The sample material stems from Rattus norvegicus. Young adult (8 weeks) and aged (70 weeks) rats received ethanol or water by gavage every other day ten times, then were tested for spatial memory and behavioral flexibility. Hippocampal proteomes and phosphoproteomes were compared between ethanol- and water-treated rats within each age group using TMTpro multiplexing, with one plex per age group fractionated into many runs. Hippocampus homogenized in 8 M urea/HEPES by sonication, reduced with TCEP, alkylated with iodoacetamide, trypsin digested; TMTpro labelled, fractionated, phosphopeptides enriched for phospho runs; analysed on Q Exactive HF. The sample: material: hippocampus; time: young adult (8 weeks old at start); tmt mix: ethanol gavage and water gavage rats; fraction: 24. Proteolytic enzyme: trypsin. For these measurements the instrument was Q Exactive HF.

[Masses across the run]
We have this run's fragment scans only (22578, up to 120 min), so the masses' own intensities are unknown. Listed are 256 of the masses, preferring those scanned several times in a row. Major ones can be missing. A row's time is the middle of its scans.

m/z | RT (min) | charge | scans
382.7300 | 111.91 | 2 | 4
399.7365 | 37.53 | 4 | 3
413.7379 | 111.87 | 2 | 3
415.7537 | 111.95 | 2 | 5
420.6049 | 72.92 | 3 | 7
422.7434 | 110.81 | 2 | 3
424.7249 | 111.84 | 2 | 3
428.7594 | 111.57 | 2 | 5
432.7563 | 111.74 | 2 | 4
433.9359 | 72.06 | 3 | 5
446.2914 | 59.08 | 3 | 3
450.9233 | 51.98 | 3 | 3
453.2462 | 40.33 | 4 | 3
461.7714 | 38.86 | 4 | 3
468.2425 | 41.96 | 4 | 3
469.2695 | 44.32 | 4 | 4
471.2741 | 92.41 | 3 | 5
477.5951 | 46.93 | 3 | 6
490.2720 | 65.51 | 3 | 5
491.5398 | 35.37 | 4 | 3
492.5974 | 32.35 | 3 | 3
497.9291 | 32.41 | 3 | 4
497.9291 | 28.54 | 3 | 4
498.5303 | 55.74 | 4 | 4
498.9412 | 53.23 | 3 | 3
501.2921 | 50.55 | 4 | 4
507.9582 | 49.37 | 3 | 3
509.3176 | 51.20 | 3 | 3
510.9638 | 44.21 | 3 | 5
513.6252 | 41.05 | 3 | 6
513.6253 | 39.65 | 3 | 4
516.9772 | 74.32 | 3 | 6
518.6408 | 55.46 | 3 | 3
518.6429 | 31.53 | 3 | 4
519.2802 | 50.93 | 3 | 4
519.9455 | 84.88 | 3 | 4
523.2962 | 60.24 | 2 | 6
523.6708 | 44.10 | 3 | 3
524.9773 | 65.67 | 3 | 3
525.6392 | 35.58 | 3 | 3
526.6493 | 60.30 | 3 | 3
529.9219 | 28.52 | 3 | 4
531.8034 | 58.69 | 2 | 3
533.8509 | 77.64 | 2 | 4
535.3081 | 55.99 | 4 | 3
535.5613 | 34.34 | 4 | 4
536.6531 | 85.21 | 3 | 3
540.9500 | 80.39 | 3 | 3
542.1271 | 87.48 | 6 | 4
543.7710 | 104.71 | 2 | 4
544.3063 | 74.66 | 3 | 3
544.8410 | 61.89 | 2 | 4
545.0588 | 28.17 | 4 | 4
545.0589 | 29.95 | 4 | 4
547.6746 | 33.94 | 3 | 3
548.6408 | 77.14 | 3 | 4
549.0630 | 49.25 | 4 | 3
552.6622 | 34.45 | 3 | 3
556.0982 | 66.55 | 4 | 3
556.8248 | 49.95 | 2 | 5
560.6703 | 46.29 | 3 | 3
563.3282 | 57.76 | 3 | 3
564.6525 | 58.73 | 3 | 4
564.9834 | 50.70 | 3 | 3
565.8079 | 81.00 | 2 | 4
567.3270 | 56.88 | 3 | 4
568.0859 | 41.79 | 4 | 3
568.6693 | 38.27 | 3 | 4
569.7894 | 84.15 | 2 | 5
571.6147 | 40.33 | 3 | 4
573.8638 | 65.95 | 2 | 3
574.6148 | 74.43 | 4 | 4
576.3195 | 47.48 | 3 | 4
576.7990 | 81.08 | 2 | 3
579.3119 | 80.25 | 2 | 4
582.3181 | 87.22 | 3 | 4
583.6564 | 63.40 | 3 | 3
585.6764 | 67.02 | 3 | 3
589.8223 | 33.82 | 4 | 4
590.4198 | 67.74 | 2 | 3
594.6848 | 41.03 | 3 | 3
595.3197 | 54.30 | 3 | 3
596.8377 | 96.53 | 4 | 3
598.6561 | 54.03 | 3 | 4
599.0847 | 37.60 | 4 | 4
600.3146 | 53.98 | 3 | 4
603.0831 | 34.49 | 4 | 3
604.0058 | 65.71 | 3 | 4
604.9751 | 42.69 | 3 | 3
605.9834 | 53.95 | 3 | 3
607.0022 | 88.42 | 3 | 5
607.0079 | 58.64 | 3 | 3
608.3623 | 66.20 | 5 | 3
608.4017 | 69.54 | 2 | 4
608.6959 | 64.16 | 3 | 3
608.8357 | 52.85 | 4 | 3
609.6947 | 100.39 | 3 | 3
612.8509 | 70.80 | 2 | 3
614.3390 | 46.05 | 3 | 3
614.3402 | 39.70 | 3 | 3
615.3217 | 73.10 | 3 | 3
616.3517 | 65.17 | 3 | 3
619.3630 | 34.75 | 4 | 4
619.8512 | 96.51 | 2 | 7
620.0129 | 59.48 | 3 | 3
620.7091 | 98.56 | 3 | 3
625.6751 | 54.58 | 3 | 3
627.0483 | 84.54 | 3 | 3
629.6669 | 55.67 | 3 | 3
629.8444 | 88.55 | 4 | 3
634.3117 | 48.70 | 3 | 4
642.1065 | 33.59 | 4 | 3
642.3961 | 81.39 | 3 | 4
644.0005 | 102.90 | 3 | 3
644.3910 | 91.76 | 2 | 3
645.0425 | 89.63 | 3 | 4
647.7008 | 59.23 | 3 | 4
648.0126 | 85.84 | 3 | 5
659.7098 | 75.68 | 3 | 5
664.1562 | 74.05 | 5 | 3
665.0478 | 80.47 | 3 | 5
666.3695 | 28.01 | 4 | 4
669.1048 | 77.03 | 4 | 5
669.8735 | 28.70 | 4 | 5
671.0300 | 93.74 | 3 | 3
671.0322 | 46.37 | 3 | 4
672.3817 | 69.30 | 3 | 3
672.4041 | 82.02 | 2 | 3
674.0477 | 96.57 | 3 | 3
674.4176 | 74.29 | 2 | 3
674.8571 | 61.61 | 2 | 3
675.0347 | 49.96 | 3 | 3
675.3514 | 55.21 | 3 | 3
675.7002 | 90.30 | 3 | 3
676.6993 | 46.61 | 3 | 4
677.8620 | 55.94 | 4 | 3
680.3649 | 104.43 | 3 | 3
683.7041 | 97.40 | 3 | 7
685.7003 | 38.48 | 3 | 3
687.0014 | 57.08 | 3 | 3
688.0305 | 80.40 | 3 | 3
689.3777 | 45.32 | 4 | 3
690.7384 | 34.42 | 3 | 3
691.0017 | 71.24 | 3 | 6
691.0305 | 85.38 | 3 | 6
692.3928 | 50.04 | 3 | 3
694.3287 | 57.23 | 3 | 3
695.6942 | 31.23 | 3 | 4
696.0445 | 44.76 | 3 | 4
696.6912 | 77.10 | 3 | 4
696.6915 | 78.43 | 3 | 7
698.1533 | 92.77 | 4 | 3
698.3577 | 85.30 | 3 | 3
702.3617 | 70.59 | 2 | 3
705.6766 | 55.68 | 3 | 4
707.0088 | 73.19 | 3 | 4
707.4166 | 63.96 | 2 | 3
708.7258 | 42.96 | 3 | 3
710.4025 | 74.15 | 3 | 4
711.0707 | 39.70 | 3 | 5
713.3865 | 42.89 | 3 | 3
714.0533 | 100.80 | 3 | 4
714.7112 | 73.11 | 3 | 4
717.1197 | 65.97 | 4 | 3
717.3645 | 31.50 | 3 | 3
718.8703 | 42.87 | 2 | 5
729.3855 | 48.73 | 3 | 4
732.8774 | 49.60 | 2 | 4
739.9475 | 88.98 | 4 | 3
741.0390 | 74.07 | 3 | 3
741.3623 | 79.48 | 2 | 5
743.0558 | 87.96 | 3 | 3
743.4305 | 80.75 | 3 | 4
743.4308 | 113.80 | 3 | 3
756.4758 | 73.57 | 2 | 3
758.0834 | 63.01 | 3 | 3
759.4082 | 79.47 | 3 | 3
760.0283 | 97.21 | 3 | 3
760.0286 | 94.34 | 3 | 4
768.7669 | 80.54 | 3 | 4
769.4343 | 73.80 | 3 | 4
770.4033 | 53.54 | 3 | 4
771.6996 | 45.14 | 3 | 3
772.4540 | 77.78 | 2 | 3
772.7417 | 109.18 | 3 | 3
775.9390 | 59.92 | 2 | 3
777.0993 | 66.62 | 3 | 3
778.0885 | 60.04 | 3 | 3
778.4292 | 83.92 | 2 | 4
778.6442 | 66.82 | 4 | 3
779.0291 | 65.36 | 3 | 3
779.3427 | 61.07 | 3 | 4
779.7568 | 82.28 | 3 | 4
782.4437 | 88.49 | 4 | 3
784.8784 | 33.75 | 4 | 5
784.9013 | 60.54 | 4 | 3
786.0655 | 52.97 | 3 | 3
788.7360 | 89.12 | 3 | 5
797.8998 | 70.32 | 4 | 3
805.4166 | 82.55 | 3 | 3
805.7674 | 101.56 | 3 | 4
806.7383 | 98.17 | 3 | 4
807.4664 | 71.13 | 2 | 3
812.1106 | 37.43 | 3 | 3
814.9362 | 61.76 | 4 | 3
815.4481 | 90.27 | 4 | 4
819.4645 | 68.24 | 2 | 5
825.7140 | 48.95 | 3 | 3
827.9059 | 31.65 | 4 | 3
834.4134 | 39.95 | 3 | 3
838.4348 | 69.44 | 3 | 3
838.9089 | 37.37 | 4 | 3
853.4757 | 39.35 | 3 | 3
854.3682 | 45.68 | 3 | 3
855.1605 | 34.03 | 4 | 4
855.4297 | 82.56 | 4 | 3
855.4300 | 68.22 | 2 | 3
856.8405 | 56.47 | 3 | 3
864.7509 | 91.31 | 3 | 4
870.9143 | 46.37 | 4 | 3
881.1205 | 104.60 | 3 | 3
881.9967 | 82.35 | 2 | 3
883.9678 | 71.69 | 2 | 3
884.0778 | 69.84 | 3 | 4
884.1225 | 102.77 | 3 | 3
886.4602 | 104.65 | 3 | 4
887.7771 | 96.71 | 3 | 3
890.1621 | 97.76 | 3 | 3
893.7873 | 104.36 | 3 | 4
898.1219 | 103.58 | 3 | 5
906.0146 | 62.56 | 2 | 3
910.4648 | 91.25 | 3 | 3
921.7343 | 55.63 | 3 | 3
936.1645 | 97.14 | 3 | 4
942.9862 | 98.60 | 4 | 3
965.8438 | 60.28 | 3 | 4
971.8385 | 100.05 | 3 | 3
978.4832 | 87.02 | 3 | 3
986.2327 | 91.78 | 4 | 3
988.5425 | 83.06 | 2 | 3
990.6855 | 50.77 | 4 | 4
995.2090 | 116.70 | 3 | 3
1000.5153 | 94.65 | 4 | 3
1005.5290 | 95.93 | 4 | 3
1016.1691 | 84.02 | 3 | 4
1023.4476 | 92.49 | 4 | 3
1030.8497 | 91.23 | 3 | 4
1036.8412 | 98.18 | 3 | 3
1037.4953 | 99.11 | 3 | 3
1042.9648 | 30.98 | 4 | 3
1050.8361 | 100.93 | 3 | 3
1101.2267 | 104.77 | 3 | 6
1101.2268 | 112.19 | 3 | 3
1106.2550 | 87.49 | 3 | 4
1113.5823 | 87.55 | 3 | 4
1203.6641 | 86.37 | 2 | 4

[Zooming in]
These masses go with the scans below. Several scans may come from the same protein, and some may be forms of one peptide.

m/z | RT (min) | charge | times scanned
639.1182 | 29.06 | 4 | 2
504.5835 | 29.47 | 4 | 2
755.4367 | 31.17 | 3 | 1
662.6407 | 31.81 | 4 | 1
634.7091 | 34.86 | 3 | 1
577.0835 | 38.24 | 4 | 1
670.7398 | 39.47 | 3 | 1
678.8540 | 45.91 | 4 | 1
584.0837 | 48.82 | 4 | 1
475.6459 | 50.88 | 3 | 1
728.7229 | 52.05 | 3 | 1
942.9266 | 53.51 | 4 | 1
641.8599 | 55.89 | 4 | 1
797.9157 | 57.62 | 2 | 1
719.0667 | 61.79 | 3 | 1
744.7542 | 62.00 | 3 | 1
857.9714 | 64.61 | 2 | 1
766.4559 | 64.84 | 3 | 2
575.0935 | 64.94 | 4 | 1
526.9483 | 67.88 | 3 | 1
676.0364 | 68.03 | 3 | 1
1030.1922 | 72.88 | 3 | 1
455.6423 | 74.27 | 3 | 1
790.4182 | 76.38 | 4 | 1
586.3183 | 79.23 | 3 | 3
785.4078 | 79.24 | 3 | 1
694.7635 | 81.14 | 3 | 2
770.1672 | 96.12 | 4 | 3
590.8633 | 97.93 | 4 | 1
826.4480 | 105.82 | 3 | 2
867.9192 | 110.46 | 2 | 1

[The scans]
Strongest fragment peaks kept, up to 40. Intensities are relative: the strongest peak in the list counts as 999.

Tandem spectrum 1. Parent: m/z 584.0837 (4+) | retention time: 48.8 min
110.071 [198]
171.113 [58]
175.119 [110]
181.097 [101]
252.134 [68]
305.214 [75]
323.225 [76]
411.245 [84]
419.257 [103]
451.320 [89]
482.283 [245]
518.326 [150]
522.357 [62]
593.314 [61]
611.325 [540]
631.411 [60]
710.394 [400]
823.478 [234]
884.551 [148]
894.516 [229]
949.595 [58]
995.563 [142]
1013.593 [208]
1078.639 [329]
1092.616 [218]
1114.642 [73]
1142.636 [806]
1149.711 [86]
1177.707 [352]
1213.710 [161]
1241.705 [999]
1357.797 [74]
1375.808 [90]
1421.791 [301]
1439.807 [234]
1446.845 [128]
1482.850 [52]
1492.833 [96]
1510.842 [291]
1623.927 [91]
Ions assigned:
m/z 1241.705: b5
m/z 1142.636: b4
m/z 611.325: y5
m/z 710.394: y6
m/z 1177.707: b5-CH4SO
m/z 1078.639: b4-CH4SO
m/z 1421.791: b7-H2O
m/z 1510.842: b8
m/z 482.283: y4
m/z 1439.807: b7
m/z 823.478: y7
m/z 894.516: y8
m/z 1092.616: y10
m/z 1013.593: b3
m/z 110.071: immonium H
m/z 1213.710: a5
m/z 884.551: b2
m/z 995.563: y9
m/z 1446.845: b8-CH4SO
m/z 175.119: y1
m/z 1492.833: b8-H2O
m/z 1623.927: b9
m/z 1375.808: b7-CH4SO
m/z 411.245: y3
m/z 305.214: whole tag
m/z 1114.642: a4
m/z 593.314: y5-H2O
m/z 949.595: b3-CH4SO
m/z 1482.850: a8
Candidates, best first: {"[TMTpro]-M[Oxidation]K[TMTpro]EEVPTALVEAHVR": "very high, 99%"}

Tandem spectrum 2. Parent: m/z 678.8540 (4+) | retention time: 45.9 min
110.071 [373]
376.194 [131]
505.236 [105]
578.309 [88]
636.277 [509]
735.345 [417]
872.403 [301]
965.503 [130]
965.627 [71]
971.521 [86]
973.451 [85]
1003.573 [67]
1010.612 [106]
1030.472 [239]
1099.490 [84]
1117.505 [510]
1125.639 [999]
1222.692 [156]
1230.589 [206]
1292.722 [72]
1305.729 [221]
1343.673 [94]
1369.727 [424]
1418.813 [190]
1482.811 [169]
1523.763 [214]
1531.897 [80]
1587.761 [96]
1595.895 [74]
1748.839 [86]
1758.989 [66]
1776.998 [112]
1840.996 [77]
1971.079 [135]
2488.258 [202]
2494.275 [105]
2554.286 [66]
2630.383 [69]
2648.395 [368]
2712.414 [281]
Ions assigned:
m/z 1125.639: b5
m/z 1117.505: y11
m/z 636.277: y6
m/z 1369.727: b7
m/z 735.345: y7
m/z 110.071: immonium H
m/z 872.403: y8
m/z 1030.472: y10
m/z 1305.729: b7-CH4SO
m/z 1523.763: y15-CH4SO
m/z 1230.589: y12
m/z 1418.813: b8-CH4SO
m/z 1482.811: b8
m/z 1222.692: b6
m/z 376.194: y4
m/z 1776.998: b12-CH4SO
m/z 1010.612: b4
m/z 505.236: y5
m/z 1587.761: y15
m/z 1343.673: y13
m/z 578.309: b3
m/z 973.451: y9
m/z 1099.490: y11-H2O
m/z 1531.897: b9-CH4SO
m/z 1840.996: b12
m/z 1595.895: b9
Candidates, best first: {"[TMTpro]-SADK[TMTpro]DPM[Oxidation]LLSGTHVMEGSGR": "very high, 99%"}

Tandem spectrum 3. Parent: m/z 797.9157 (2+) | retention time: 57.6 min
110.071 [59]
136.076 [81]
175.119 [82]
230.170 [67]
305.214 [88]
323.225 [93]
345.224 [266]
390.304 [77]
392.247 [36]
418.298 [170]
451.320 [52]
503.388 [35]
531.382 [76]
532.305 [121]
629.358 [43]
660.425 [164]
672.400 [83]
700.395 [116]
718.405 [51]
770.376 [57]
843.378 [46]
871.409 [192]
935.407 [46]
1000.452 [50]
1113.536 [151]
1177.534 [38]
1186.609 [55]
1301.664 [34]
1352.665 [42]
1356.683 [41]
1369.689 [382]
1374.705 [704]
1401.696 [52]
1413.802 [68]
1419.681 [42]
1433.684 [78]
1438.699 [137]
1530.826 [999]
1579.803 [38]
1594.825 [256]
Ions assigned:
m/z 345.224: y3
m/z 1594.825: precursor
m/z 871.409: y8-CH4SO
m/z 418.298: b1
m/z 660.425: b3
m/z 1113.536: y10-CH4SO
m/z 305.214: whole tag
m/z 175.119: y1
m/z 390.304: a1
m/z 531.382: b2
m/z 1186.609: b8-CH4SO
m/z 1000.452: y9-CH4SO
m/z 935.407: y8
m/z 1177.534: y10
m/z 503.388: a2
Candidates, best first: {"[TMTpro]-IIEPM[Oxidation]AC[Carbamidomethyl]DGLR": "very high, 99%"}

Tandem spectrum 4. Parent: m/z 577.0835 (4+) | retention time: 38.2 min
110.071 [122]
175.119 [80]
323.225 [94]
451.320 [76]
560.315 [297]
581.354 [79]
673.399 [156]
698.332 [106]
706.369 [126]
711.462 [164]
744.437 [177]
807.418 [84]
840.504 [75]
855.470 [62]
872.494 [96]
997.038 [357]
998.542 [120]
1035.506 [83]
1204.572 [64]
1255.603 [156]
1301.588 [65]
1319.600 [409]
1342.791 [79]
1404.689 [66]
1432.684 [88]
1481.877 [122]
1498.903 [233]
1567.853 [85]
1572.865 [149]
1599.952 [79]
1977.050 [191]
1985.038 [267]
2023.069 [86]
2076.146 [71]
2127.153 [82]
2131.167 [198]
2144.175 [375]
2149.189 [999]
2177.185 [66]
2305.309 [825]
Ions assigned:
m/z 2305.309: precursor
m/z 1498.903: y10
m/z 711.462: y6
m/z 706.369: b4
m/z 1481.877: y10-NH3
m/z 807.418: b5
m/z 175.119: y1
m/z 581.354: y5-NH3
m/z 1599.952: y11
m/z 840.504: y7
Candidates, best first: {"[TMTpro]-GSQETPK[TMTpro]EELGLRPR": "high, 90%"}

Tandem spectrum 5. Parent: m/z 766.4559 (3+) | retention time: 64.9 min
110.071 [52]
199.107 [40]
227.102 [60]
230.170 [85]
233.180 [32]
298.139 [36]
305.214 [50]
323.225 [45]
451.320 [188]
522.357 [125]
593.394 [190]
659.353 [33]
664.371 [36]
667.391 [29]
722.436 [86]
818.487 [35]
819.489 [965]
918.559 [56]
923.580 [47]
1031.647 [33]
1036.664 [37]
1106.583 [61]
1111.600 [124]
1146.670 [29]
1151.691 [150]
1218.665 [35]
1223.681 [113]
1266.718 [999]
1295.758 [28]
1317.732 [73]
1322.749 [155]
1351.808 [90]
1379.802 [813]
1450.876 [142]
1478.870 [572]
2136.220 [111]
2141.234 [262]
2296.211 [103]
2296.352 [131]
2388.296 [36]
Ions assigned:
m/z 1266.718: b6
m/z 819.489: y5
m/z 1379.802: b7
m/z 1478.870: b8
m/z 593.394: y3
m/z 451.320: y1
m/z 1151.691: b5
m/z 1450.876: a8
m/z 522.357: y2
m/z 1351.808: a7
m/z 722.436: y4
m/z 227.102: PE internal
m/z 918.559: y6
m/z 305.214: whole tag
m/z 923.580: b3
m/z 199.107: PE-CO internal
m/z 1036.664: b4
m/z 298.139: PEA internal
m/z 1031.647: y7
m/z 1146.670: y8
Candidates, best first: {"[TMTpro]-GK[TMTpro]ELDDLVPEAAK[TMTpro]": "very high, 99%"}

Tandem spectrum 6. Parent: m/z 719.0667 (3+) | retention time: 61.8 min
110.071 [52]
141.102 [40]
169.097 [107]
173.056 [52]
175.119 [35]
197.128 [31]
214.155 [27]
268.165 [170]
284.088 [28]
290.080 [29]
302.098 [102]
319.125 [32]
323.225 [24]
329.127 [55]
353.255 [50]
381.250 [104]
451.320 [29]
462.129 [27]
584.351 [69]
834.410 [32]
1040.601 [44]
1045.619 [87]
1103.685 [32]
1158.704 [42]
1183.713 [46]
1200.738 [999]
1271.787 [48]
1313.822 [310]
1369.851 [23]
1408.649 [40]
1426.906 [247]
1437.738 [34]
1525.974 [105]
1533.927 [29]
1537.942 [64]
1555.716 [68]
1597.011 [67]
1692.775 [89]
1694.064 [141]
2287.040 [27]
Ions assigned:
m/z 1200.738: y8
m/z 1313.822: y9
m/z 1426.906: y10
m/z 268.165: PAV internal
m/z 1694.064: y13
m/z 169.097: PA internal
m/z 1525.974: y11
m/z 381.250: PAVI internal
m/z 302.098: b3
m/z 584.351: y5
m/z 1597.011: y12
m/z 329.127: C[Carbamidomethyl]PA internal
m/z 173.056: b2
m/z 1183.713: y8-NH3
m/z 141.102: PA-CO internal
m/z 175.119: y1
m/z 1103.685: y7
m/z 290.080: EC[Carbamidomethyl] internal
m/z 284.088: b3-H2O
m/z 462.129: b4
Candidates, best first: {"DGEC[Carbamidomethyl]PAVIIPSK[TMTpro]PLAQR": "very high, 99%"}

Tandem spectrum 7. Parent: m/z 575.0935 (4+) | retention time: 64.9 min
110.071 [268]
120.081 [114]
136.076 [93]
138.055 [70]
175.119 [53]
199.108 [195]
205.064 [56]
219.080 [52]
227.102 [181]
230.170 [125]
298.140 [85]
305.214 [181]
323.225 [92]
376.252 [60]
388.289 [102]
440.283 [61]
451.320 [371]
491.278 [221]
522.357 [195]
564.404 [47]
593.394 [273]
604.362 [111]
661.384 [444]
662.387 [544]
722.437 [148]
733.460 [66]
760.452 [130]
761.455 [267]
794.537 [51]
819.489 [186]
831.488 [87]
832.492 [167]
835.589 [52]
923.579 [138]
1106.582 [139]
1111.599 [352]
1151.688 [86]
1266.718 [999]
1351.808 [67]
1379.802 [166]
The same neutral mass as scan 5, in a different charge state and at about the same time. Recurring here: scan 5's b5, b6, b7, y1, y2, y3, y4 and y5.
Ions assigned:
m/z 1266.718: b6
m/z 451.320: y1
m/z 593.394: y3
m/z 522.357: y2
m/z 819.489: y5
m/z 305.214: whole tag
m/z 1379.802: b7
m/z 722.437: y4
m/z 923.579: b3
m/z 1151.688: b5
m/z 298.140: PEA internal
m/z 1351.808: a7
m/z 794.537: b2
Candidates, best first: {"[TMTpro]-GK[TMTpro]ELDDLVPEAAK[TMTpro]": "very high, 99%"}

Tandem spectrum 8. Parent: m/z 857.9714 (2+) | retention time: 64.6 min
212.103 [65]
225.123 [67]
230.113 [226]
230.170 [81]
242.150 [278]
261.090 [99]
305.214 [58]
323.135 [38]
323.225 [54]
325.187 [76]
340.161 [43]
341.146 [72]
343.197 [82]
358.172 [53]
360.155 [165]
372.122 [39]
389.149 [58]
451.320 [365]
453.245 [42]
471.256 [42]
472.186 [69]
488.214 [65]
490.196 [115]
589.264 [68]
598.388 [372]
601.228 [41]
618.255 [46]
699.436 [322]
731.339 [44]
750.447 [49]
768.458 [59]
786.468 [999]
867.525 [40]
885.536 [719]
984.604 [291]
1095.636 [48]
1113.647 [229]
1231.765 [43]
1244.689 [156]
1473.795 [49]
Ions assigned:
m/z 786.468: y4
m/z 885.536: y5
m/z 598.388: y2
m/z 451.320: y1
m/z 699.436: y3
m/z 984.604: y6
m/z 242.150: b2
m/z 1113.647: y7
m/z 230.113: QT internal
m/z 1244.689: y8
m/z 490.196: TQME internal
m/z 261.090: ME internal
m/z 343.197: b3
m/z 325.187: b3-H2O
m/z 225.123: b2-NH3
m/z 212.103: QT-H2O internal
m/z 488.214: QMEV internal
m/z 768.458: y4-H2O
m/z 389.149: QME internal
m/z 305.214: whole tag
m/z 358.172: QTQ internal
m/z 1473.795: y10
m/z 1095.636: y7-H2O
m/z 731.339: b6
m/z 340.161: QTQ-H2O internal
m/z 471.256: b4
m/z 453.245: b4-H2O
m/z 867.525: y5-H2O
Candidates, best first: {"IQTQMEVVSTFK[TMTpro]": "very high, 99%"}

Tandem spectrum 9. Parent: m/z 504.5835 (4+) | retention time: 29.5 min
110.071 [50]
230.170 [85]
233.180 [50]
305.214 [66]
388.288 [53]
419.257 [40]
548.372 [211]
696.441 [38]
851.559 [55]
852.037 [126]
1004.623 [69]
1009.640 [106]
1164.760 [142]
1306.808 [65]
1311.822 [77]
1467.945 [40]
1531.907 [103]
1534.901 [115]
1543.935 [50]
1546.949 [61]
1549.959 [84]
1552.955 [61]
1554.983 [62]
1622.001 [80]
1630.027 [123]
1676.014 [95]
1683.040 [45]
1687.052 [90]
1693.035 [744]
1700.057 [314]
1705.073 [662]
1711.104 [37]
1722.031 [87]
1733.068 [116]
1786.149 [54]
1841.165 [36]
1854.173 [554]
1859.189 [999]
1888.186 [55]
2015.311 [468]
Ions assigned:
m/z 2015.311: precursor
m/z 548.372: y2
m/z 1164.760: y5
m/z 305.214: whole tag
m/z 851.559: b2
m/z 1467.945: b5
Candidates, best first: {"[TMTpro]-K[TMTpro]NSPK[TMTpro]PK[TMTpro]": "high, 90%"}

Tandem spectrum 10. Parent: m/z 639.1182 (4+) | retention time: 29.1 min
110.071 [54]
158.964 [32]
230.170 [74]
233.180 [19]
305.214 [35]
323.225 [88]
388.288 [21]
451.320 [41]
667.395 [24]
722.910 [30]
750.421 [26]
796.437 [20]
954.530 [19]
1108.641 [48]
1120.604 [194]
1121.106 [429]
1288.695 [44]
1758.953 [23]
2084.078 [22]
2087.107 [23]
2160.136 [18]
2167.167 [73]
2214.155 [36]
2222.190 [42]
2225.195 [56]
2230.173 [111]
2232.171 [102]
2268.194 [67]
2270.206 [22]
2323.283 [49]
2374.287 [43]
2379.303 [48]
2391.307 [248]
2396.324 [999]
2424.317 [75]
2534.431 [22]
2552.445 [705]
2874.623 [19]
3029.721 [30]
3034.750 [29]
Ions assigned:
m/z 451.320: y1
m/z 305.214: whole tag
m/z 722.910: y7^2
m/z 667.395: y3
m/z 796.437: y4
Candidates, best first: {"[TMTpro]-GK[TMTpro]EADSEK[TMTpro]ESEK[TMTpro]": "high, 90%"}

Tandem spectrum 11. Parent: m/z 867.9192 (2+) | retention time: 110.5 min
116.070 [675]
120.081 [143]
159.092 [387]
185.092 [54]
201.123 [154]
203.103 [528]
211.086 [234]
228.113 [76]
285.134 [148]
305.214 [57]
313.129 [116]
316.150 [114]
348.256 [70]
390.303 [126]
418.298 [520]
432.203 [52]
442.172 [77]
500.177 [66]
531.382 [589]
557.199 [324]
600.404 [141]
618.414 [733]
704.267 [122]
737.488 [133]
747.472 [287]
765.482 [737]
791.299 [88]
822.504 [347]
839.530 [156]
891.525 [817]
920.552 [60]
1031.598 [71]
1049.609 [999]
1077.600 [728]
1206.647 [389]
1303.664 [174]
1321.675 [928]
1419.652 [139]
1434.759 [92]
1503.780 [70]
Ions assigned:
m/z 1321.675: b9-H3PO4
m/z 891.525: b6-H3PO4
m/z 765.482: b4
m/z 618.414: b3
m/z 1077.600: b7-H3PO4
m/z 116.070: y1
m/z 531.382: b2
m/z 203.103: y2
m/z 418.298: b1
m/z 1206.647: b8-H3PO4
m/z 159.092: immonium W
m/z 822.504: b5
m/z 747.472: b4-H2O
m/z 201.123: LS internal
m/z 120.081: immonium F
m/z 600.404: b3-H2O
m/z 1419.652: b9
m/z 737.488: a4
m/z 390.303: a1
m/z 316.150: DLS internal
m/z 1434.759: b10-H3PO4
m/z 305.214: whole tag
m/z 185.092: y2-H2O
Candidates, best first: {"[TMTpro]-ILSFGS[Phospho]WEDLSP": "very high, 99%"}

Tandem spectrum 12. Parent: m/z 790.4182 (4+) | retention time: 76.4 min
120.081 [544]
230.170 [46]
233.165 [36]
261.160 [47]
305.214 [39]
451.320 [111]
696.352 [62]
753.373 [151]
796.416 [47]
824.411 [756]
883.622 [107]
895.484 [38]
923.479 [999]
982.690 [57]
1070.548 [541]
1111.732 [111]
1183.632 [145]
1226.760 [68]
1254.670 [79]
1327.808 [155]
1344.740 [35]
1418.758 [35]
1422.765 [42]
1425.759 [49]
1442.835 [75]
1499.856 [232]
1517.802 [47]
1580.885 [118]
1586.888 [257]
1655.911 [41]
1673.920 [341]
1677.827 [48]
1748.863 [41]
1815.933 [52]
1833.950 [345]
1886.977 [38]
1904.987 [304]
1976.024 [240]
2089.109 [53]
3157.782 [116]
Ions assigned:
m/z 923.479: b6
m/z 824.411: b5
m/z 120.081: immonium F
m/z 1070.548: b7
m/z 1833.950: y11
m/z 1673.920: y10
m/z 1904.987: y12
m/z 1586.888: y9
m/z 1976.024: y13
m/z 1499.856: y8
m/z 1327.808: y6
m/z 753.373: b4
m/z 1183.632: b8
m/z 451.320: y1
m/z 1111.732: y4
m/z 883.622: y2
m/z 1254.670: b9
m/z 1442.835: y7
m/z 1226.760: y5
m/z 696.352: b3
m/z 982.690: y3
m/z 2089.109: y14
m/z 1815.933: y11-H2O
m/z 796.416: a5
m/z 261.160: FL internal
m/z 1655.911: y10-H2O
m/z 305.214: whole tag
m/z 895.484: a6
m/z 1886.977: y12-H2O
m/z 233.165: FL-CO internal
Candidates, best first: {"[TMTpro]-FEDGAVFLAAC[Carbamidomethyl]SSGDTDEVK[TMTpro]K[TMTpro]": "very high, 99%"}

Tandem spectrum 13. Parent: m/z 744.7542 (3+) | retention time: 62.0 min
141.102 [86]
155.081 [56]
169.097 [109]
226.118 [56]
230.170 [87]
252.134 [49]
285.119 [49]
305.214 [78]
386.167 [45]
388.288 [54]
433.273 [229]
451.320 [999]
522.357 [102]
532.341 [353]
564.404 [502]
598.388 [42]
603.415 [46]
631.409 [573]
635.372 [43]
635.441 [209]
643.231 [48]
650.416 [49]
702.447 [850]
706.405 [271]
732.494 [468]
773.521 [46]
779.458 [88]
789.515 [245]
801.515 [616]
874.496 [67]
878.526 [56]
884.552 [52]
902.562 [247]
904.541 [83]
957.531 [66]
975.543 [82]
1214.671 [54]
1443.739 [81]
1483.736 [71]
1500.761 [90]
Ions assigned:
m/z 451.320: y1
m/z 702.447: b4
m/z 801.515: b5
m/z 631.409: b3
m/z 564.404: y2
m/z 732.494: y4
m/z 532.341: b2
m/z 902.562: b6
m/z 789.515: y5
m/z 433.273: b1
m/z 635.441: y3
m/z 169.097: PA internal
m/z 1500.761: b13
m/z 141.102: PA-CO internal
m/z 904.541: y6
m/z 1443.739: b12
m/z 305.214: whole tag
m/z 1483.736: b13-NH3
m/z 226.118: GPA internal
m/z 155.081: GP internal
m/z 1214.671: b10
m/z 884.552: b6-H2O
m/z 603.415: a3
m/z 773.521: a5
Candidates, best first: {"[TMTpro]-QVVAVTGDGT[Dehydrated]NDGPALK[TMTpro]": "low, 60%", "[TMTpro]-QVVAVTGD[Dehydrated]GTNDGPALK[TMTpro]": "very low, 25%", "none of these": "very low, 15%"}
The peaks do not settle the modification site.

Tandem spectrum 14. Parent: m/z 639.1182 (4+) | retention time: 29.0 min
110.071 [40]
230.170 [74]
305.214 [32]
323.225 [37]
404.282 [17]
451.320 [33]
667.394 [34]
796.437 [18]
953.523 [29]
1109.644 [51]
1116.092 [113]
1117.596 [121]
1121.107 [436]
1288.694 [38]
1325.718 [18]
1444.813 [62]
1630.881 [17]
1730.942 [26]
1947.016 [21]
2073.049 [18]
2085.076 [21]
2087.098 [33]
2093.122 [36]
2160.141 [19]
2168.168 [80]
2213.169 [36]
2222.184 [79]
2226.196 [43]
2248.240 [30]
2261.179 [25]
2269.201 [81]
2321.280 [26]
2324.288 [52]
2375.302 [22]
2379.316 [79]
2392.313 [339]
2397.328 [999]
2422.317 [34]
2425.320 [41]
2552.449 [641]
The same precursor as scan 10 and at about the same time. Recurring here: scan 10's y1, y3 and y4.
Ions assigned:
m/z 1444.813: y7
m/z 1109.644: b5
m/z 667.394: y3
m/z 451.320: y1
m/z 305.214: whole tag
m/z 796.437: y4
m/z 1325.718: b7
m/z 1630.881: y9
Candidates, best first: {"[TMTpro]-GK[TMTpro]EADSEK[TMTpro]ESEK[TMTpro]": "high, 90%"}

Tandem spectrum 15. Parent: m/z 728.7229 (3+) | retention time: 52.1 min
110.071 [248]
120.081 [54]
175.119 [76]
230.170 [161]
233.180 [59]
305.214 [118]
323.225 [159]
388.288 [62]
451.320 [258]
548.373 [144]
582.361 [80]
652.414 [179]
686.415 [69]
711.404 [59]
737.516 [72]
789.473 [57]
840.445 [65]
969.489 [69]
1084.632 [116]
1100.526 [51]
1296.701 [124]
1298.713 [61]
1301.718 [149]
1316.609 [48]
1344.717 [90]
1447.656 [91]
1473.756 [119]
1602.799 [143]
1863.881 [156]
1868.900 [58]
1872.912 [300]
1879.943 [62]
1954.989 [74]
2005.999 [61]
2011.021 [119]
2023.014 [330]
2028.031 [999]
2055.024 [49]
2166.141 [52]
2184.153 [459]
Ions assigned:
m/z 2184.153: precursor
m/z 451.320: y1
m/z 1602.799: b8
m/z 1473.756: b7
m/z 305.214: whole tag
m/z 1084.632: b4
m/z 1447.656: y9
m/z 1344.717: b6
m/z 582.361: y2
m/z 737.516: b1
m/z 969.489: y5
m/z 840.445: y4
m/z 711.404: y3
m/z 1100.526: y6
m/z 1316.609: y8
Candidates, best first: {"[TMTpro]-K[TMTpro]MSEMEEEMK[TMTpro]": "very high, 99%"}

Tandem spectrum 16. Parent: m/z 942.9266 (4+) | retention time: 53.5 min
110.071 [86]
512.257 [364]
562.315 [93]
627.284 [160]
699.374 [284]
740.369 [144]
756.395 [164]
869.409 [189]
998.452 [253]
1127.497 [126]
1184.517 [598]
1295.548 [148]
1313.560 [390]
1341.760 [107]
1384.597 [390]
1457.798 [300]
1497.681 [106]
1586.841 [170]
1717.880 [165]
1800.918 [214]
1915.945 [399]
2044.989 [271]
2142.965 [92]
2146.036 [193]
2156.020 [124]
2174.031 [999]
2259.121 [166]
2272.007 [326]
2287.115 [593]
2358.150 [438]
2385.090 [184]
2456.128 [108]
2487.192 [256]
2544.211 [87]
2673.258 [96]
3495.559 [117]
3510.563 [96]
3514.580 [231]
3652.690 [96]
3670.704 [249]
Ions assigned:
m/z 2174.031: b15-H3PO4
m/z 1184.517: y10
m/z 2287.115: b16-H3PO4
m/z 2358.150: b17-H3PO4
m/z 1915.945: b13-H3PO4
m/z 1313.560: y11
m/z 1384.597: y12
m/z 512.257: y4
m/z 2272.007: b15
m/z 1457.798: b9
m/z 699.374: b4
m/z 2044.989: b14-H3PO4
m/z 2487.192: b18-H3PO4
m/z 998.452: y8
m/z 1800.918: b12-H3PO4
m/z 869.409: y7
m/z 2385.090: b16
m/z 1586.841: b10
m/z 1717.880: b11
m/z 756.395: b5
m/z 627.284: y5
m/z 1295.548: y11-H2O
m/z 740.369: y6
m/z 1127.497: y9
m/z 2456.128: b17
m/z 1497.681: y13
m/z 2673.258: b20-H3PO4
m/z 562.315: b3
m/z 2142.965: b14
m/z 2544.211: b19-H3PO4
m/z 110.071: immonium H
Candidates, best first: {"[TMTpro]-EAGHGPGK[TMTpro]DEMT[Phospho]DEELAEGEEEIDHAER": "high, 95%"}

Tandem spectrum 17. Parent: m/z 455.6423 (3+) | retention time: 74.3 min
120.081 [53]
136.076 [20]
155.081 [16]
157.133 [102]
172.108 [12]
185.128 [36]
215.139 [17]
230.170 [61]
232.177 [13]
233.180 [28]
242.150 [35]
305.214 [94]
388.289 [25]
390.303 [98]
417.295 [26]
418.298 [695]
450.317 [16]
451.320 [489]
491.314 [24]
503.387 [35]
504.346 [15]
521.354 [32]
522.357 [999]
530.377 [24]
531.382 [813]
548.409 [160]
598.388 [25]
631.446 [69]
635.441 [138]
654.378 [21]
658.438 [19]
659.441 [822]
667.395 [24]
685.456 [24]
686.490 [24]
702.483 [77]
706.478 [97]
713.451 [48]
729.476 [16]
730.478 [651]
Ions assigned:
m/z 522.357: y2
m/z 659.441: b3
m/z 531.382: b2
m/z 418.298: b1
m/z 730.478: b4
m/z 451.320: y1
m/z 635.441: y3
m/z 157.133: AI-CO internal
m/z 390.303: a1
m/z 706.478: y4
m/z 305.214: whole tag
m/z 702.483: a4
m/z 631.446: a3
m/z 713.451: b4-NH3
m/z 185.128: AI internal
m/z 503.387: a2
m/z 242.150: LQ internal
m/z 504.346: y2-H2O
Candidates, best first: {"[TMTpro]-LLQAIAK[TMTpro]": "very high, 99%"}

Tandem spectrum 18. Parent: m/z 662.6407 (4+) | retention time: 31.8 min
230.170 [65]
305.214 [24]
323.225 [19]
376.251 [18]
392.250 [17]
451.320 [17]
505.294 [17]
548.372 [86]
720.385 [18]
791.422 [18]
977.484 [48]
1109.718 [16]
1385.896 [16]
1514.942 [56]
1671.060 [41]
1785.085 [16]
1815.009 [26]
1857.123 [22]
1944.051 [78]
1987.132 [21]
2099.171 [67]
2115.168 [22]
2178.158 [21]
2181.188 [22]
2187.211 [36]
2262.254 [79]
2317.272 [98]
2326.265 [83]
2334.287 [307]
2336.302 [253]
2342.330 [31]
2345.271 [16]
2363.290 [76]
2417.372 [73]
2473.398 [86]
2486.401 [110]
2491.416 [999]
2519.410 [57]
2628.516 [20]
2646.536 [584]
Ions assigned:
m/z 548.372: y2
m/z 977.484: b7
m/z 1671.060: y6
m/z 305.214: whole tag
m/z 1857.123: y8
m/z 720.385: b4
m/z 376.251: b1
m/z 791.422: b5
m/z 505.294: b2
m/z 451.320: y1
m/z 1109.718: y4
Candidates, best first: {"[TMTpro]-AESQAADEK[TMTpro]K[TMTpro]EPK[TMTpro]": "high, 90%"}

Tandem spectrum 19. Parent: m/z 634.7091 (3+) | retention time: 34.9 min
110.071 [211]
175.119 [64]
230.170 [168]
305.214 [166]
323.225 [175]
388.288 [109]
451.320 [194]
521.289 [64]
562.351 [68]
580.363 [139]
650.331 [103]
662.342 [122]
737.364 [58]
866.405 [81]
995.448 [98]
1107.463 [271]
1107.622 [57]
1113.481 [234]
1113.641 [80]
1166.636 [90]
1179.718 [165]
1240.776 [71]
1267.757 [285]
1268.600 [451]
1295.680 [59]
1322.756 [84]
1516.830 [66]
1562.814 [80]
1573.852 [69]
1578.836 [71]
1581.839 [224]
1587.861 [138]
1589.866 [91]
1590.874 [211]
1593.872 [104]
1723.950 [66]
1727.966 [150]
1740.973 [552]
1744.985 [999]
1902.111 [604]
Ions assigned:
m/z 1902.111: precursor
m/z 451.320: y1
m/z 305.214: whole tag
m/z 580.363: y2
m/z 662.342: b3
m/z 1322.756: b6
m/z 1240.776: y5
m/z 562.351: y2-H2O
Candidates, best first: {"[TMTpro]-QNDLK[TMTpro]DEK[TMTpro]": "high, 90%"}

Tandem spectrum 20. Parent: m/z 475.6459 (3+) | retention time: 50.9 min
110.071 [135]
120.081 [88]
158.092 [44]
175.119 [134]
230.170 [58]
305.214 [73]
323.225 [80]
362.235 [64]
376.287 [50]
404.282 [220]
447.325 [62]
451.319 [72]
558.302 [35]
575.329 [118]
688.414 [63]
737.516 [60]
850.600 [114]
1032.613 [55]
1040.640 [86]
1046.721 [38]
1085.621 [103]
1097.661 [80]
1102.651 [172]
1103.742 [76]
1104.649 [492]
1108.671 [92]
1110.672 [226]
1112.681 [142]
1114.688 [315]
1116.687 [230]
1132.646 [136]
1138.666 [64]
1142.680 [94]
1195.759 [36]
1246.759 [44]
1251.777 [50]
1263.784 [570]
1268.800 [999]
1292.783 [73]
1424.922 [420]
Ions assigned:
m/z 1424.922: precursor
m/z 175.119: y1
m/z 120.081: immonium F
m/z 1103.742: b5
m/z 305.214: whole tag
m/z 158.092: y1-NH3
m/z 1046.721: b4
Candidates, best first: {"[TMTpro]-LPVK[TMTpro]GFR": "high, 90%"}

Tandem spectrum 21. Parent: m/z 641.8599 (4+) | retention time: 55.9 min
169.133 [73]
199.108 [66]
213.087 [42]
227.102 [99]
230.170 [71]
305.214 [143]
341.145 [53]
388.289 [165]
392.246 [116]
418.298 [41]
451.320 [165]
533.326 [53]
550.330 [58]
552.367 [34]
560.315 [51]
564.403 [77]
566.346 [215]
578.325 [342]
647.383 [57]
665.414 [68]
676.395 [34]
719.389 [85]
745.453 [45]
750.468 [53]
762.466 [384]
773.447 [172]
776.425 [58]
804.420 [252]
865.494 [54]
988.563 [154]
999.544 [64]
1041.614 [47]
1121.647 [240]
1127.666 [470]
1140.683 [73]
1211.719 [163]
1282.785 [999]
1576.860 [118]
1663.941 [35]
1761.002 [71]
Ions assigned:
m/z 762.466: y4
m/z 578.325: b2
m/z 804.420: b4
m/z 566.346: y2
m/z 773.447: PDQK[TMTpro] internal
m/z 451.320: y1
m/z 988.563: y6
m/z 305.214: whole tag
m/z 1576.860: b8
m/z 392.246: b1
m/z 1761.002: y10
m/z 665.414: y3
m/z 999.544: PEPDQK[TMTpro] internal
m/z 776.425: a4
m/z 550.330: a2
m/z 647.383: a3
m/z 341.145: PDQ internal
m/z 560.315: b2-H2O
m/z 1663.941: y9
m/z 676.395: DQK[TMTpro] internal
Candidates, best first: {"[TMTpro]-SWPEPDQK[TMTpro]PEPVDK[TMTpro]": "very high, 99%"}

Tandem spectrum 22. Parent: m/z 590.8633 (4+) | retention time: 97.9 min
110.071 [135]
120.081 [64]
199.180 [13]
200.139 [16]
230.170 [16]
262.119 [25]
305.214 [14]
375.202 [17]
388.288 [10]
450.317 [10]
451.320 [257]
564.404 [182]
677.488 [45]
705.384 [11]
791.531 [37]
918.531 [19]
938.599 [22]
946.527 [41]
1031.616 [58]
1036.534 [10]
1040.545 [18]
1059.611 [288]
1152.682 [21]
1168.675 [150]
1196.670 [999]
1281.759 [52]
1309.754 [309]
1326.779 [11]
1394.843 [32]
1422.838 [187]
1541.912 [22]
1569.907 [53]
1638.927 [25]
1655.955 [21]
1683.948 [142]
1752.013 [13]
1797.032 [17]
Ions assigned:
m/z 1196.670: b7
m/z 1309.754: b8
m/z 1059.611: b6
m/z 451.320: y1
m/z 1422.838: b9
m/z 564.404: y2
m/z 1168.675: a7
m/z 1683.948: b11
m/z 110.071: immonium H
m/z 120.081: immonium F
m/z 1031.616: a6
m/z 1569.907: b10
m/z 1281.759: a8
m/z 677.488: y3
m/z 946.527: b5
m/z 791.531: y4
m/z 1394.843: a9
m/z 262.119: FN internal
m/z 938.599: y5
m/z 1541.912: a10
m/z 1655.955: a11
m/z 918.531: a5
m/z 375.202: LFN internal
m/z 1797.032: b12
m/z 305.214: whole tag
m/z 705.384: b3
Candidates, best first: {"[TMTpro]-ERDQLLHILFNLIK[TMTpro]": "very high, 99%"}

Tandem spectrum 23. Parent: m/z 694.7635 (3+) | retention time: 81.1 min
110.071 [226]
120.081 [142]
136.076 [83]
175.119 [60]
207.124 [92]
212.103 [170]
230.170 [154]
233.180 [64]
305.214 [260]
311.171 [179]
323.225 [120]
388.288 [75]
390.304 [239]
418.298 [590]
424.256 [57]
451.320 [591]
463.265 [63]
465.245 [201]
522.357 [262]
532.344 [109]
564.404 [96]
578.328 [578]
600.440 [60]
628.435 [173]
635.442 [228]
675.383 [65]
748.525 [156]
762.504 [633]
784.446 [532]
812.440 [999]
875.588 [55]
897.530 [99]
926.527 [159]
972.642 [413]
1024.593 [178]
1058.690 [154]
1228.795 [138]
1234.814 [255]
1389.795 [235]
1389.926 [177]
Ions assigned:
m/z 812.440: b4
m/z 451.320: y1
m/z 578.328: b2
m/z 784.446: a4
m/z 522.357: y2
m/z 305.214: whole tag
m/z 635.442: y3
m/z 110.071: immonium H
m/z 465.245: b1
m/z 311.171: VPN internal
m/z 1024.593: b6
m/z 212.103: PN internal
m/z 748.525: y4
m/z 1058.690: y7
m/z 675.383: b3
m/z 463.265: b5^2
m/z 424.256: IVPN internal
Candidates, best first: {"[TMTpro]-C[Carbamidomethyl]LPHIVPNVLLAK[TMTpro]": "very high, 99%"}

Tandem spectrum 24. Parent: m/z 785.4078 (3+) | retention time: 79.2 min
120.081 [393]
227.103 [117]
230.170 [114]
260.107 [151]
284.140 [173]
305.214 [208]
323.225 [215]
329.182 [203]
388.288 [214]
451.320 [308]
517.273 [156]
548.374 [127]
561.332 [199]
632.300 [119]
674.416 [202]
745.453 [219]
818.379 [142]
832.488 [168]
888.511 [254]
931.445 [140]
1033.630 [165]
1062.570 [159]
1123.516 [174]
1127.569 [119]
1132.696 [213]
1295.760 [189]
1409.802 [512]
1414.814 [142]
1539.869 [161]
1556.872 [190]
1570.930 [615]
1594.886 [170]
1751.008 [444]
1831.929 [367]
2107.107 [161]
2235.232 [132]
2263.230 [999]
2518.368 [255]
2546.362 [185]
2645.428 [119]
Ions assigned:
m/z 745.453: b5
m/z 305.214: whole tag
m/z 674.416: b4
m/z 561.332: b3
m/z 1123.516: y10
m/z 832.488: b6
m/z 517.273: y5
m/z 818.379: y7
m/z 632.300: y6
Candidates, best first: {"[TMTpro]-GAQIASTGQLYAAWN[Deamidated]GGLDR": "high, 90%"}

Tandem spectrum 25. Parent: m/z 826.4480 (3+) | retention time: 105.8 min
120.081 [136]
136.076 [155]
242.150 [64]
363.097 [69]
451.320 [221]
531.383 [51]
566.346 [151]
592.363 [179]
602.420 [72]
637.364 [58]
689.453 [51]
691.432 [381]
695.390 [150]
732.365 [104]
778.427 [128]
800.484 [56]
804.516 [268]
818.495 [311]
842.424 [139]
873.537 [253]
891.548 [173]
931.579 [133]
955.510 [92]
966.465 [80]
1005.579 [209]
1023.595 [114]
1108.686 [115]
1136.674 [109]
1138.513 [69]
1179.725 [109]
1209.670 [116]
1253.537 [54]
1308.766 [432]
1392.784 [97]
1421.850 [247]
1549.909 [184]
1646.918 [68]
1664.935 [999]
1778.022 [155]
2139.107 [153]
Ions assigned:
m/z 691.432: b4
m/z 804.516: b5
m/z 873.537: b6-H2O
m/z 451.320: y1
m/z 592.363: b3
m/z 891.548: b6
m/z 566.346: y2
m/z 695.390: y3
m/z 842.424: y4
m/z 778.427: y4-CH4SO
m/z 955.510: y5
Candidates, best first: {"[TMTpro]-SSLVLSMLQQMLM[Oxidation]EDK[TMTpro]": "very high, 99%"}

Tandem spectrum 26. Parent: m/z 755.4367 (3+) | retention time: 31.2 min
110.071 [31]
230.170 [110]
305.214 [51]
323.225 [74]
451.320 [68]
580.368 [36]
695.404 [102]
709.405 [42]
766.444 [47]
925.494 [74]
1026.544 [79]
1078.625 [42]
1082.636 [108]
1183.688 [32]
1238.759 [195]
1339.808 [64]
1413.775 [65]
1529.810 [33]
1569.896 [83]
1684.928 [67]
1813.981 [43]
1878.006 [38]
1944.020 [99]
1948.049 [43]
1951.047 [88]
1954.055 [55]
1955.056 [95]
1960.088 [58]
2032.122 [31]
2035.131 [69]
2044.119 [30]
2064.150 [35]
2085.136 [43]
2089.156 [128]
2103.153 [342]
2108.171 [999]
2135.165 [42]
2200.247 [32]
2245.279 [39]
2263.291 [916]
Ions assigned:
m/z 1238.759: y5
m/z 695.404: b3
m/z 1569.896: y8
m/z 1026.544: b6
m/z 925.494: b5
m/z 451.320: y1
m/z 1684.928: b9
m/z 1339.808: y6
m/z 305.214: whole tag
m/z 1813.981: b10
m/z 709.405: y3
Candidates, best first: {"FK[TMTpro]DTETPK[TMTpro]EEK[TMTpro]": "very high, 99%"}

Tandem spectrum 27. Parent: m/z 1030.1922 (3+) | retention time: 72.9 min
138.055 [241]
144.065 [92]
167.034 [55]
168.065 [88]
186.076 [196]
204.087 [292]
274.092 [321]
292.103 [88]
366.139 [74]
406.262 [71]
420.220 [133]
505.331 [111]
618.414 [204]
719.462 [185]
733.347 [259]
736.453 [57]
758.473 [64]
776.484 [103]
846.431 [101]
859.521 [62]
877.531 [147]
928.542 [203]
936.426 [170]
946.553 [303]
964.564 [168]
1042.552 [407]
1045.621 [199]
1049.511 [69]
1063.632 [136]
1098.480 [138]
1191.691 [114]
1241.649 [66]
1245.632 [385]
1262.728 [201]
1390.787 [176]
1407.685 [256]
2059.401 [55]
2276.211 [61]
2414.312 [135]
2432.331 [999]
Ions assigned:
m/z 2432.331: Y0
m/z 1042.552: y10
m/z 274.092: ox NeuAc-H2O
m/z 946.553: b7-H2O
m/z 204.087: ox HexNAc
m/z 733.347: y7
m/z 138.055: ox HexNAc fragment
m/z 618.414: b3
m/z 1262.728: b10
m/z 1045.621: b8-H2O
m/z 186.076: ox HexNAc-H2O
m/z 719.462: b4
m/z 1390.787: b11
m/z 964.564: b7
m/z 877.531: b6
m/z 1063.632: b8
m/z 420.220: y4
m/z 1191.691: b9
m/z 505.331: b2
m/z 776.484: b5
m/z 846.431: y8
m/z 144.065: ox HexNAc fragment
m/z 292.103: ox NeuAc
m/z 168.065: ox HexNAc-2H2O
m/z 366.139: ox HexHexNAc
m/z 406.262: b1
m/z 1241.649: y12
m/z 758.473: b5-H2O
m/z 859.521: b6-H2O
Candidates, best first: {"[TMTpro]-TVLTGTSVQAQPVLPTDSASR and O-linked sugar of composition HexNAc1Hex1NeuAc1 (+656.228 Da), position not fixed by the fragments": "high, 90%"}

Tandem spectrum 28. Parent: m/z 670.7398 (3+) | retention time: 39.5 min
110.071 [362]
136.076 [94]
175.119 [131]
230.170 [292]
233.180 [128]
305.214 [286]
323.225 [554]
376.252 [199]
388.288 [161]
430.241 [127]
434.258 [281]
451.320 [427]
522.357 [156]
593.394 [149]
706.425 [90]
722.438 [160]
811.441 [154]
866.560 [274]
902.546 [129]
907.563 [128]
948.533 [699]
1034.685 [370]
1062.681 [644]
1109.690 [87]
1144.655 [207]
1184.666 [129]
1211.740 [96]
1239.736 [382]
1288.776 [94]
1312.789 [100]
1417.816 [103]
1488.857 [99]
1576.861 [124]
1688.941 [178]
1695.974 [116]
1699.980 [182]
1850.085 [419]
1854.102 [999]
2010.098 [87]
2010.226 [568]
Ions assigned:
m/z 948.533: y6
m/z 1062.681: b4
m/z 451.320: y1
m/z 1034.685: a4
m/z 305.214: whole tag
m/z 434.258: b1
m/z 866.560: b2
m/z 1144.655: y8
m/z 722.438: y4
m/z 522.357: y2
m/z 593.394: y3
m/z 1417.816: b7
m/z 1488.857: b8
m/z 1288.776: b6
Candidates, best first: {"[TMTpro]-EK[TMTpro]PVPEEAAK[TMTpro]": "very high, 99%"}

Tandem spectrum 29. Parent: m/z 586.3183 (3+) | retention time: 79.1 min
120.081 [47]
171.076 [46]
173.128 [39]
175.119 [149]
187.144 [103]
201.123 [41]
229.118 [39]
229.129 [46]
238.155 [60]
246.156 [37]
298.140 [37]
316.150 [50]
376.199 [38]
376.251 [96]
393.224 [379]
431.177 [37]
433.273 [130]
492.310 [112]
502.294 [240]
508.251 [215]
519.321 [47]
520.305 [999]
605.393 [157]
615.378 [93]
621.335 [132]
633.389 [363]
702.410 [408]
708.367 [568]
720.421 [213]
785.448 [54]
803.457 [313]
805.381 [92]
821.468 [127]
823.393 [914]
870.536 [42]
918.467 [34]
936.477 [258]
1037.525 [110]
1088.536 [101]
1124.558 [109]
Ions assigned:
m/z 520.305: b3
m/z 823.393: y7
m/z 708.367: y6
m/z 702.410: b5-H2O
m/z 393.224: y3
m/z 633.389: b4
m/z 803.457: b6-H2O
m/z 936.477: y8
m/z 502.294: b3-H2O
m/z 508.251: y4
m/z 720.421: b5
m/z 605.393: a4
m/z 175.119: y1
m/z 621.335: y5
m/z 433.273: b2
m/z 821.468: b6
m/z 492.310: a3
m/z 1037.525: y9
m/z 1124.558: y10
m/z 376.251: b1
m/z 615.378: b4-H2O
m/z 805.381: y7-H2O
m/z 316.150: LDS internal
m/z 120.081: immonium F
m/z 229.129: y2-NH3
m/z 201.123: SI internal
m/z 229.118: LD internal
m/z 173.128: SI-CO internal
m/z 376.199: y3-NH3
m/z 431.177: DSLD internal
m/z 246.156: y2
m/z 298.140: LDS-H2O internal
m/z 918.467: y8-H2O
Candidates, best first: {"[TMTpro]-AGSISTLDSLDFAR": "very high, 99%"}

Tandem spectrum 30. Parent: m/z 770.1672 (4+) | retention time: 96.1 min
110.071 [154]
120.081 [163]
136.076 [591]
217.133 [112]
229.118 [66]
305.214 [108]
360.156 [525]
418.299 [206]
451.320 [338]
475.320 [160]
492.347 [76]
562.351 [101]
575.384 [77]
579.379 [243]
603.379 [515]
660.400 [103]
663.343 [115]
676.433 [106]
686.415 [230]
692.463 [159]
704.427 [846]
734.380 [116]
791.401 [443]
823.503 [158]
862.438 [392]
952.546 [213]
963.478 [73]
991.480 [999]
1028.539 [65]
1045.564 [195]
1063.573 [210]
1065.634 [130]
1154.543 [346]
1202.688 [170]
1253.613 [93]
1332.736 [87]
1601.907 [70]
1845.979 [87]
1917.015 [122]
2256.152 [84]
Ions assigned:
m/z 704.427: b4
m/z 360.156: PFD internal
m/z 603.379: b3
m/z 451.320: y1
m/z 579.379: y2
m/z 686.415: b4-H2O
m/z 952.546: y5
m/z 1063.573: b7
m/z 418.299: b1
m/z 1045.564: b7-H2O
m/z 1202.688: y7
m/z 120.081: immonium F
m/z 475.320: b2
m/z 692.463: y3
m/z 823.503: y4
m/z 110.071: immonium H
m/z 1065.634: y6
m/z 305.214: whole tag
m/z 676.433: a4
m/z 562.351: y2-NH3
m/z 575.384: a3
m/z 229.118: VE internal
Candidates, best first: {"[TMTpro]-LGQTPFDVADEGLVEHLEMLQK[TMTpro]": "very high, 99%"}

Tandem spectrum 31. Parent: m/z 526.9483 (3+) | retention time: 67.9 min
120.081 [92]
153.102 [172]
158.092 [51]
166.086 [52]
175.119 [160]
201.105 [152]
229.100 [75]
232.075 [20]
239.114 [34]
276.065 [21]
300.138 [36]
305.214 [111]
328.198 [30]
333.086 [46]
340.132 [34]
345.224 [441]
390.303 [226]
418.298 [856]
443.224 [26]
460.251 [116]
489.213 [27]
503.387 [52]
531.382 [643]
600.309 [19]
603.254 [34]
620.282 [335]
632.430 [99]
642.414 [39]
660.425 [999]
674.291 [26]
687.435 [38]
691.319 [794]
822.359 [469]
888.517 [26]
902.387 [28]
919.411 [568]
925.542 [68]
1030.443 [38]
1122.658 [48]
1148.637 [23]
Relative to scan 3, the neutral mass is about 15.99 Da lighter. The peaks in common include scan 3's b1, b2, b3, y1 and y3. Shifted by that mass: that scan's y8 to 919.411.
Ions assigned:
m/z 660.425: b3
m/z 418.298: b1
m/z 691.319: y6
m/z 531.382: b2
m/z 919.411: y8
m/z 822.359: y7
m/z 345.224: y3
m/z 620.282: y5
m/z 390.303: a1
m/z 175.119: y1
m/z 201.105: PM-CO internal
m/z 460.251: y4
m/z 305.214: whole tag
m/z 632.430: a3
m/z 229.100: PM internal
m/z 503.387: a2
m/z 158.092: y1-NH3
m/z 333.086: C[Carbamidomethyl]DG internal
m/z 642.414: b3-H2O
m/z 1030.443: y9-H2O
m/z 300.138: PMA internal
m/z 603.254: y5-NH3
m/z 328.198: y3-NH3
m/z 902.387: y8-NH3
m/z 888.517: b5
m/z 674.291: y6-NH3
m/z 443.224: y4-NH3
m/z 276.065: C[Carbamidomethyl]D internal
m/z 232.075: AC[Carbamidomethyl] internal
Candidates, best first: {"[TMTpro]-IIEPMAC[Carbamidomethyl]DGLR": "very high, 99%"}

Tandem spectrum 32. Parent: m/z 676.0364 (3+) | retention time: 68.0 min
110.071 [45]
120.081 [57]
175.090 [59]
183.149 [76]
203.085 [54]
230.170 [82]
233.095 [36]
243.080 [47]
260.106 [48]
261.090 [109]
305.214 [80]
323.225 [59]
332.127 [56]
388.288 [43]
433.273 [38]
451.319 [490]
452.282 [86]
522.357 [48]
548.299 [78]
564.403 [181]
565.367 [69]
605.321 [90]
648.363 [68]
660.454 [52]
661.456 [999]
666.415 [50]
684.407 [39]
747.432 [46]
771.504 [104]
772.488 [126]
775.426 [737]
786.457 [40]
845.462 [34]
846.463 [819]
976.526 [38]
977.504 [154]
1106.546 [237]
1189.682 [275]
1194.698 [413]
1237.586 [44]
Ions assigned:
m/z 661.456: y3
m/z 846.463: b6
m/z 775.426: b5
m/z 451.319: y1
m/z 1106.546: b8
m/z 564.403: y2
m/z 977.504: b7
m/z 772.488: y4-NH3
m/z 261.090: ME internal
m/z 771.504: y4-H2O
m/z 605.321: b3
m/z 305.214: whole tag
m/z 548.299: b2
m/z 175.090: AM-CO internal
m/z 332.127: AME internal
m/z 203.085: AM internal
m/z 260.106: MQ internal
m/z 243.080: ME-H2O internal
m/z 747.432: a5
m/z 1237.586: b9
m/z 433.273: b1
m/z 233.095: ME-CO internal
Candidates, best first: {"[TMTpro]-QDGAVAMEMQPLK[TMTpro]": "very high, 99%"}

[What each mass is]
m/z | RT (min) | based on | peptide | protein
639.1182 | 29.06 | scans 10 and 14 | [TMTpro]-GK[TMTpro]EADSEK[TMTpro]ESEK[TMTpro] | Smarcc2
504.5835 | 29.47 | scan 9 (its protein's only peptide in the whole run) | [TMTpro]-K[TMTpro]NSPK[TMTpro]PK[TMTpro] | Scn11a (rests on one peptide)
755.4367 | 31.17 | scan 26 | FK[TMTpro]DTETPK[TMTpro]EEK[TMTpro] | Bcan
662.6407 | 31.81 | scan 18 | [TMTpro]-AESQAADEK[TMTpro]K[TMTpro]EPK[TMTpro] | Smarcc2
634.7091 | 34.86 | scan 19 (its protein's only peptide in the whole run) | [TMTpro]-QNDLK[TMTpro]DEK[TMTpro] | Ctnnal1 (rests on one peptide)
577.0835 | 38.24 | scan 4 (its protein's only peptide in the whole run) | [TMTpro]-GSQETPK[TMTpro]EELGLRPR | Ssh3 (rests on one peptide)
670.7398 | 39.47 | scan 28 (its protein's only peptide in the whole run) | [TMTpro]-EK[TMTpro]PVPEEAAK[TMTpro] | Rhou (rests on one peptide)
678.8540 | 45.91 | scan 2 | [TMTpro]-SADK[TMTpro]DPM[Oxidation]LLSGTHVMEGSGR | Atp2b3
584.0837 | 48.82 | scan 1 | [TMTpro]-M[Oxidation]K[TMTpro]EEVPTALVEAHVR | Smarcc2
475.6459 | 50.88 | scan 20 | [TMTpro]-LPVK[TMTpro]GFR | Top2a
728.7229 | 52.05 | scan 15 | [TMTpro]-K[TMTpro]MSEMEEEMK[TMTpro] | Ppp1r12b
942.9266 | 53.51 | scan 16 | [TMTpro]-EAGHGPGK[TMTpro]DEMT[Phospho]DEELAEGEEEIDHAER | Atp2b3
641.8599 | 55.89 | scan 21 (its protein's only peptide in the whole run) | [TMTpro]-SWPEPDQK[TMTpro]PEPVDK[TMTpro] | Ubl7 (rests on one peptide)
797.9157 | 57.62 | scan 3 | [TMTpro]-IIEPM[Oxidation]AC[Carbamidomethyl]DGLR | Atp2b3
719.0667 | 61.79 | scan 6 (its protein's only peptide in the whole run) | DGEC[Carbamidomethyl]PAVIIPSK[TMTpro]PLAQR | Slc44a2 (rests on one peptide)
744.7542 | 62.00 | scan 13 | [TMTpro]-QVVAVTGDGT[Dehydrated]NDGPALK[TMTpro] (site uncertain) | Atp2b3 (or a close relative)
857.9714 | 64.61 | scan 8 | IQTQMEVVSTFK[TMTpro] | Atp2b3
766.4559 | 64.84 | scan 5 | [TMTpro]-GK[TMTpro]ELDDLVPEAAK[TMTpro] | Smarcc2
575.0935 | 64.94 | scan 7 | [TMTpro]-GK[TMTpro]ELDDLVPEAAK[TMTpro] | Smarcc2
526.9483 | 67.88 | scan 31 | [TMTpro]-IIEPMAC[Carbamidomethyl]DGLR | Atp2b3
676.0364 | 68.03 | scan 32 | [TMTpro]-QDGAVAMEMQPLK[TMTpro] | Atp2b3
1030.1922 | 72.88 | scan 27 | [TMTpro]-TVLTGTSVQAQPVLPTDSASR with O-linked sugar of composition HexNAc1Hex1NeuAc1 (+656.228 Da) (unlocalised) | Bcan
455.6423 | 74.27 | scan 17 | [TMTpro]-LLQAIAK[TMTpro] | a variant or close relative of Slc12a5
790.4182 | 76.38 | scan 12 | [TMTpro]-FEDGAVFLAAC[Carbamidomethyl]SSGDTDEVK[TMTpro]K[TMTpro] | Ppp1r12b
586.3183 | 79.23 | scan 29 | [TMTpro]-AGSISTLDSLDFAR | Relch
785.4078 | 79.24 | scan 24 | [TMTpro]-GAQIASTGQLYAAWN[Deamidated]GGLDR | Bcan
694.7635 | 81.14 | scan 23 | [TMTpro]-C[Carbamidomethyl]LPHIVPNVLLAK[TMTpro] | Relch
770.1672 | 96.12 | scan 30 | [TMTpro]-LGQTPFDVADEGLVEHLEMLQK[TMTpro] | Ppp1r12b
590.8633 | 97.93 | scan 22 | [TMTpro]-ERDQLLHILFNLIK[TMTpro] | Relch
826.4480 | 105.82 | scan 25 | [TMTpro]-SSLVLSMLQQMLM[Oxidation]EDK[TMTpro] | Relch
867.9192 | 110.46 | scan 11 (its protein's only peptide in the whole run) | [TMTpro]-ILSFGS[Phospho]WEDLSP | Fbxo6 (rests on one peptide)

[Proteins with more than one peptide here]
- Scans 1, 5, 7, 10, 14 and 18: 4 peptides of SWI/SNF related, matrix associated, actin dependent regulator of chromatin, subfamily c, member 2 (Smarcc2, D4A510). These scans cover residues 564-576, 734-748, 792-804 and 832-843 of its 1247 residues.
- Scans 2, 3, 8, 13, 16, 31 and 32: 6 peptides of Plasma membrane calcium-transporting ATPase 3 (Atp2b3, Q64568). These scans cover residues 254-273, 323-335, 634-644, 787-803, 1068-1095 and 1111-1122 of its 1258 residues. 1 of the peptides could also come from a close relative.
- Scans 12, 15 and 30: 3 peptides of Protein phosphatase 1 regulatory subunit (Ppp1r12b, A6ICC9). These scans cover residues 56-76, 282-303 and 940-949 of its 993 residues.
- Scans 22, 23, 25 and 29: 4 peptides of RAB11-binding protein RELCH (Relch, A0A8I5ZRA1). These scans cover residues 178-191, 528-540, 568-581 and 647-662 of its 1226 residues.
- Scans 24, 26 and 27: 3 peptides of Brevican core protein (Bcan, P55068). These scans cover residues 280-299, 454-464 and 594-614 of its 883 residues.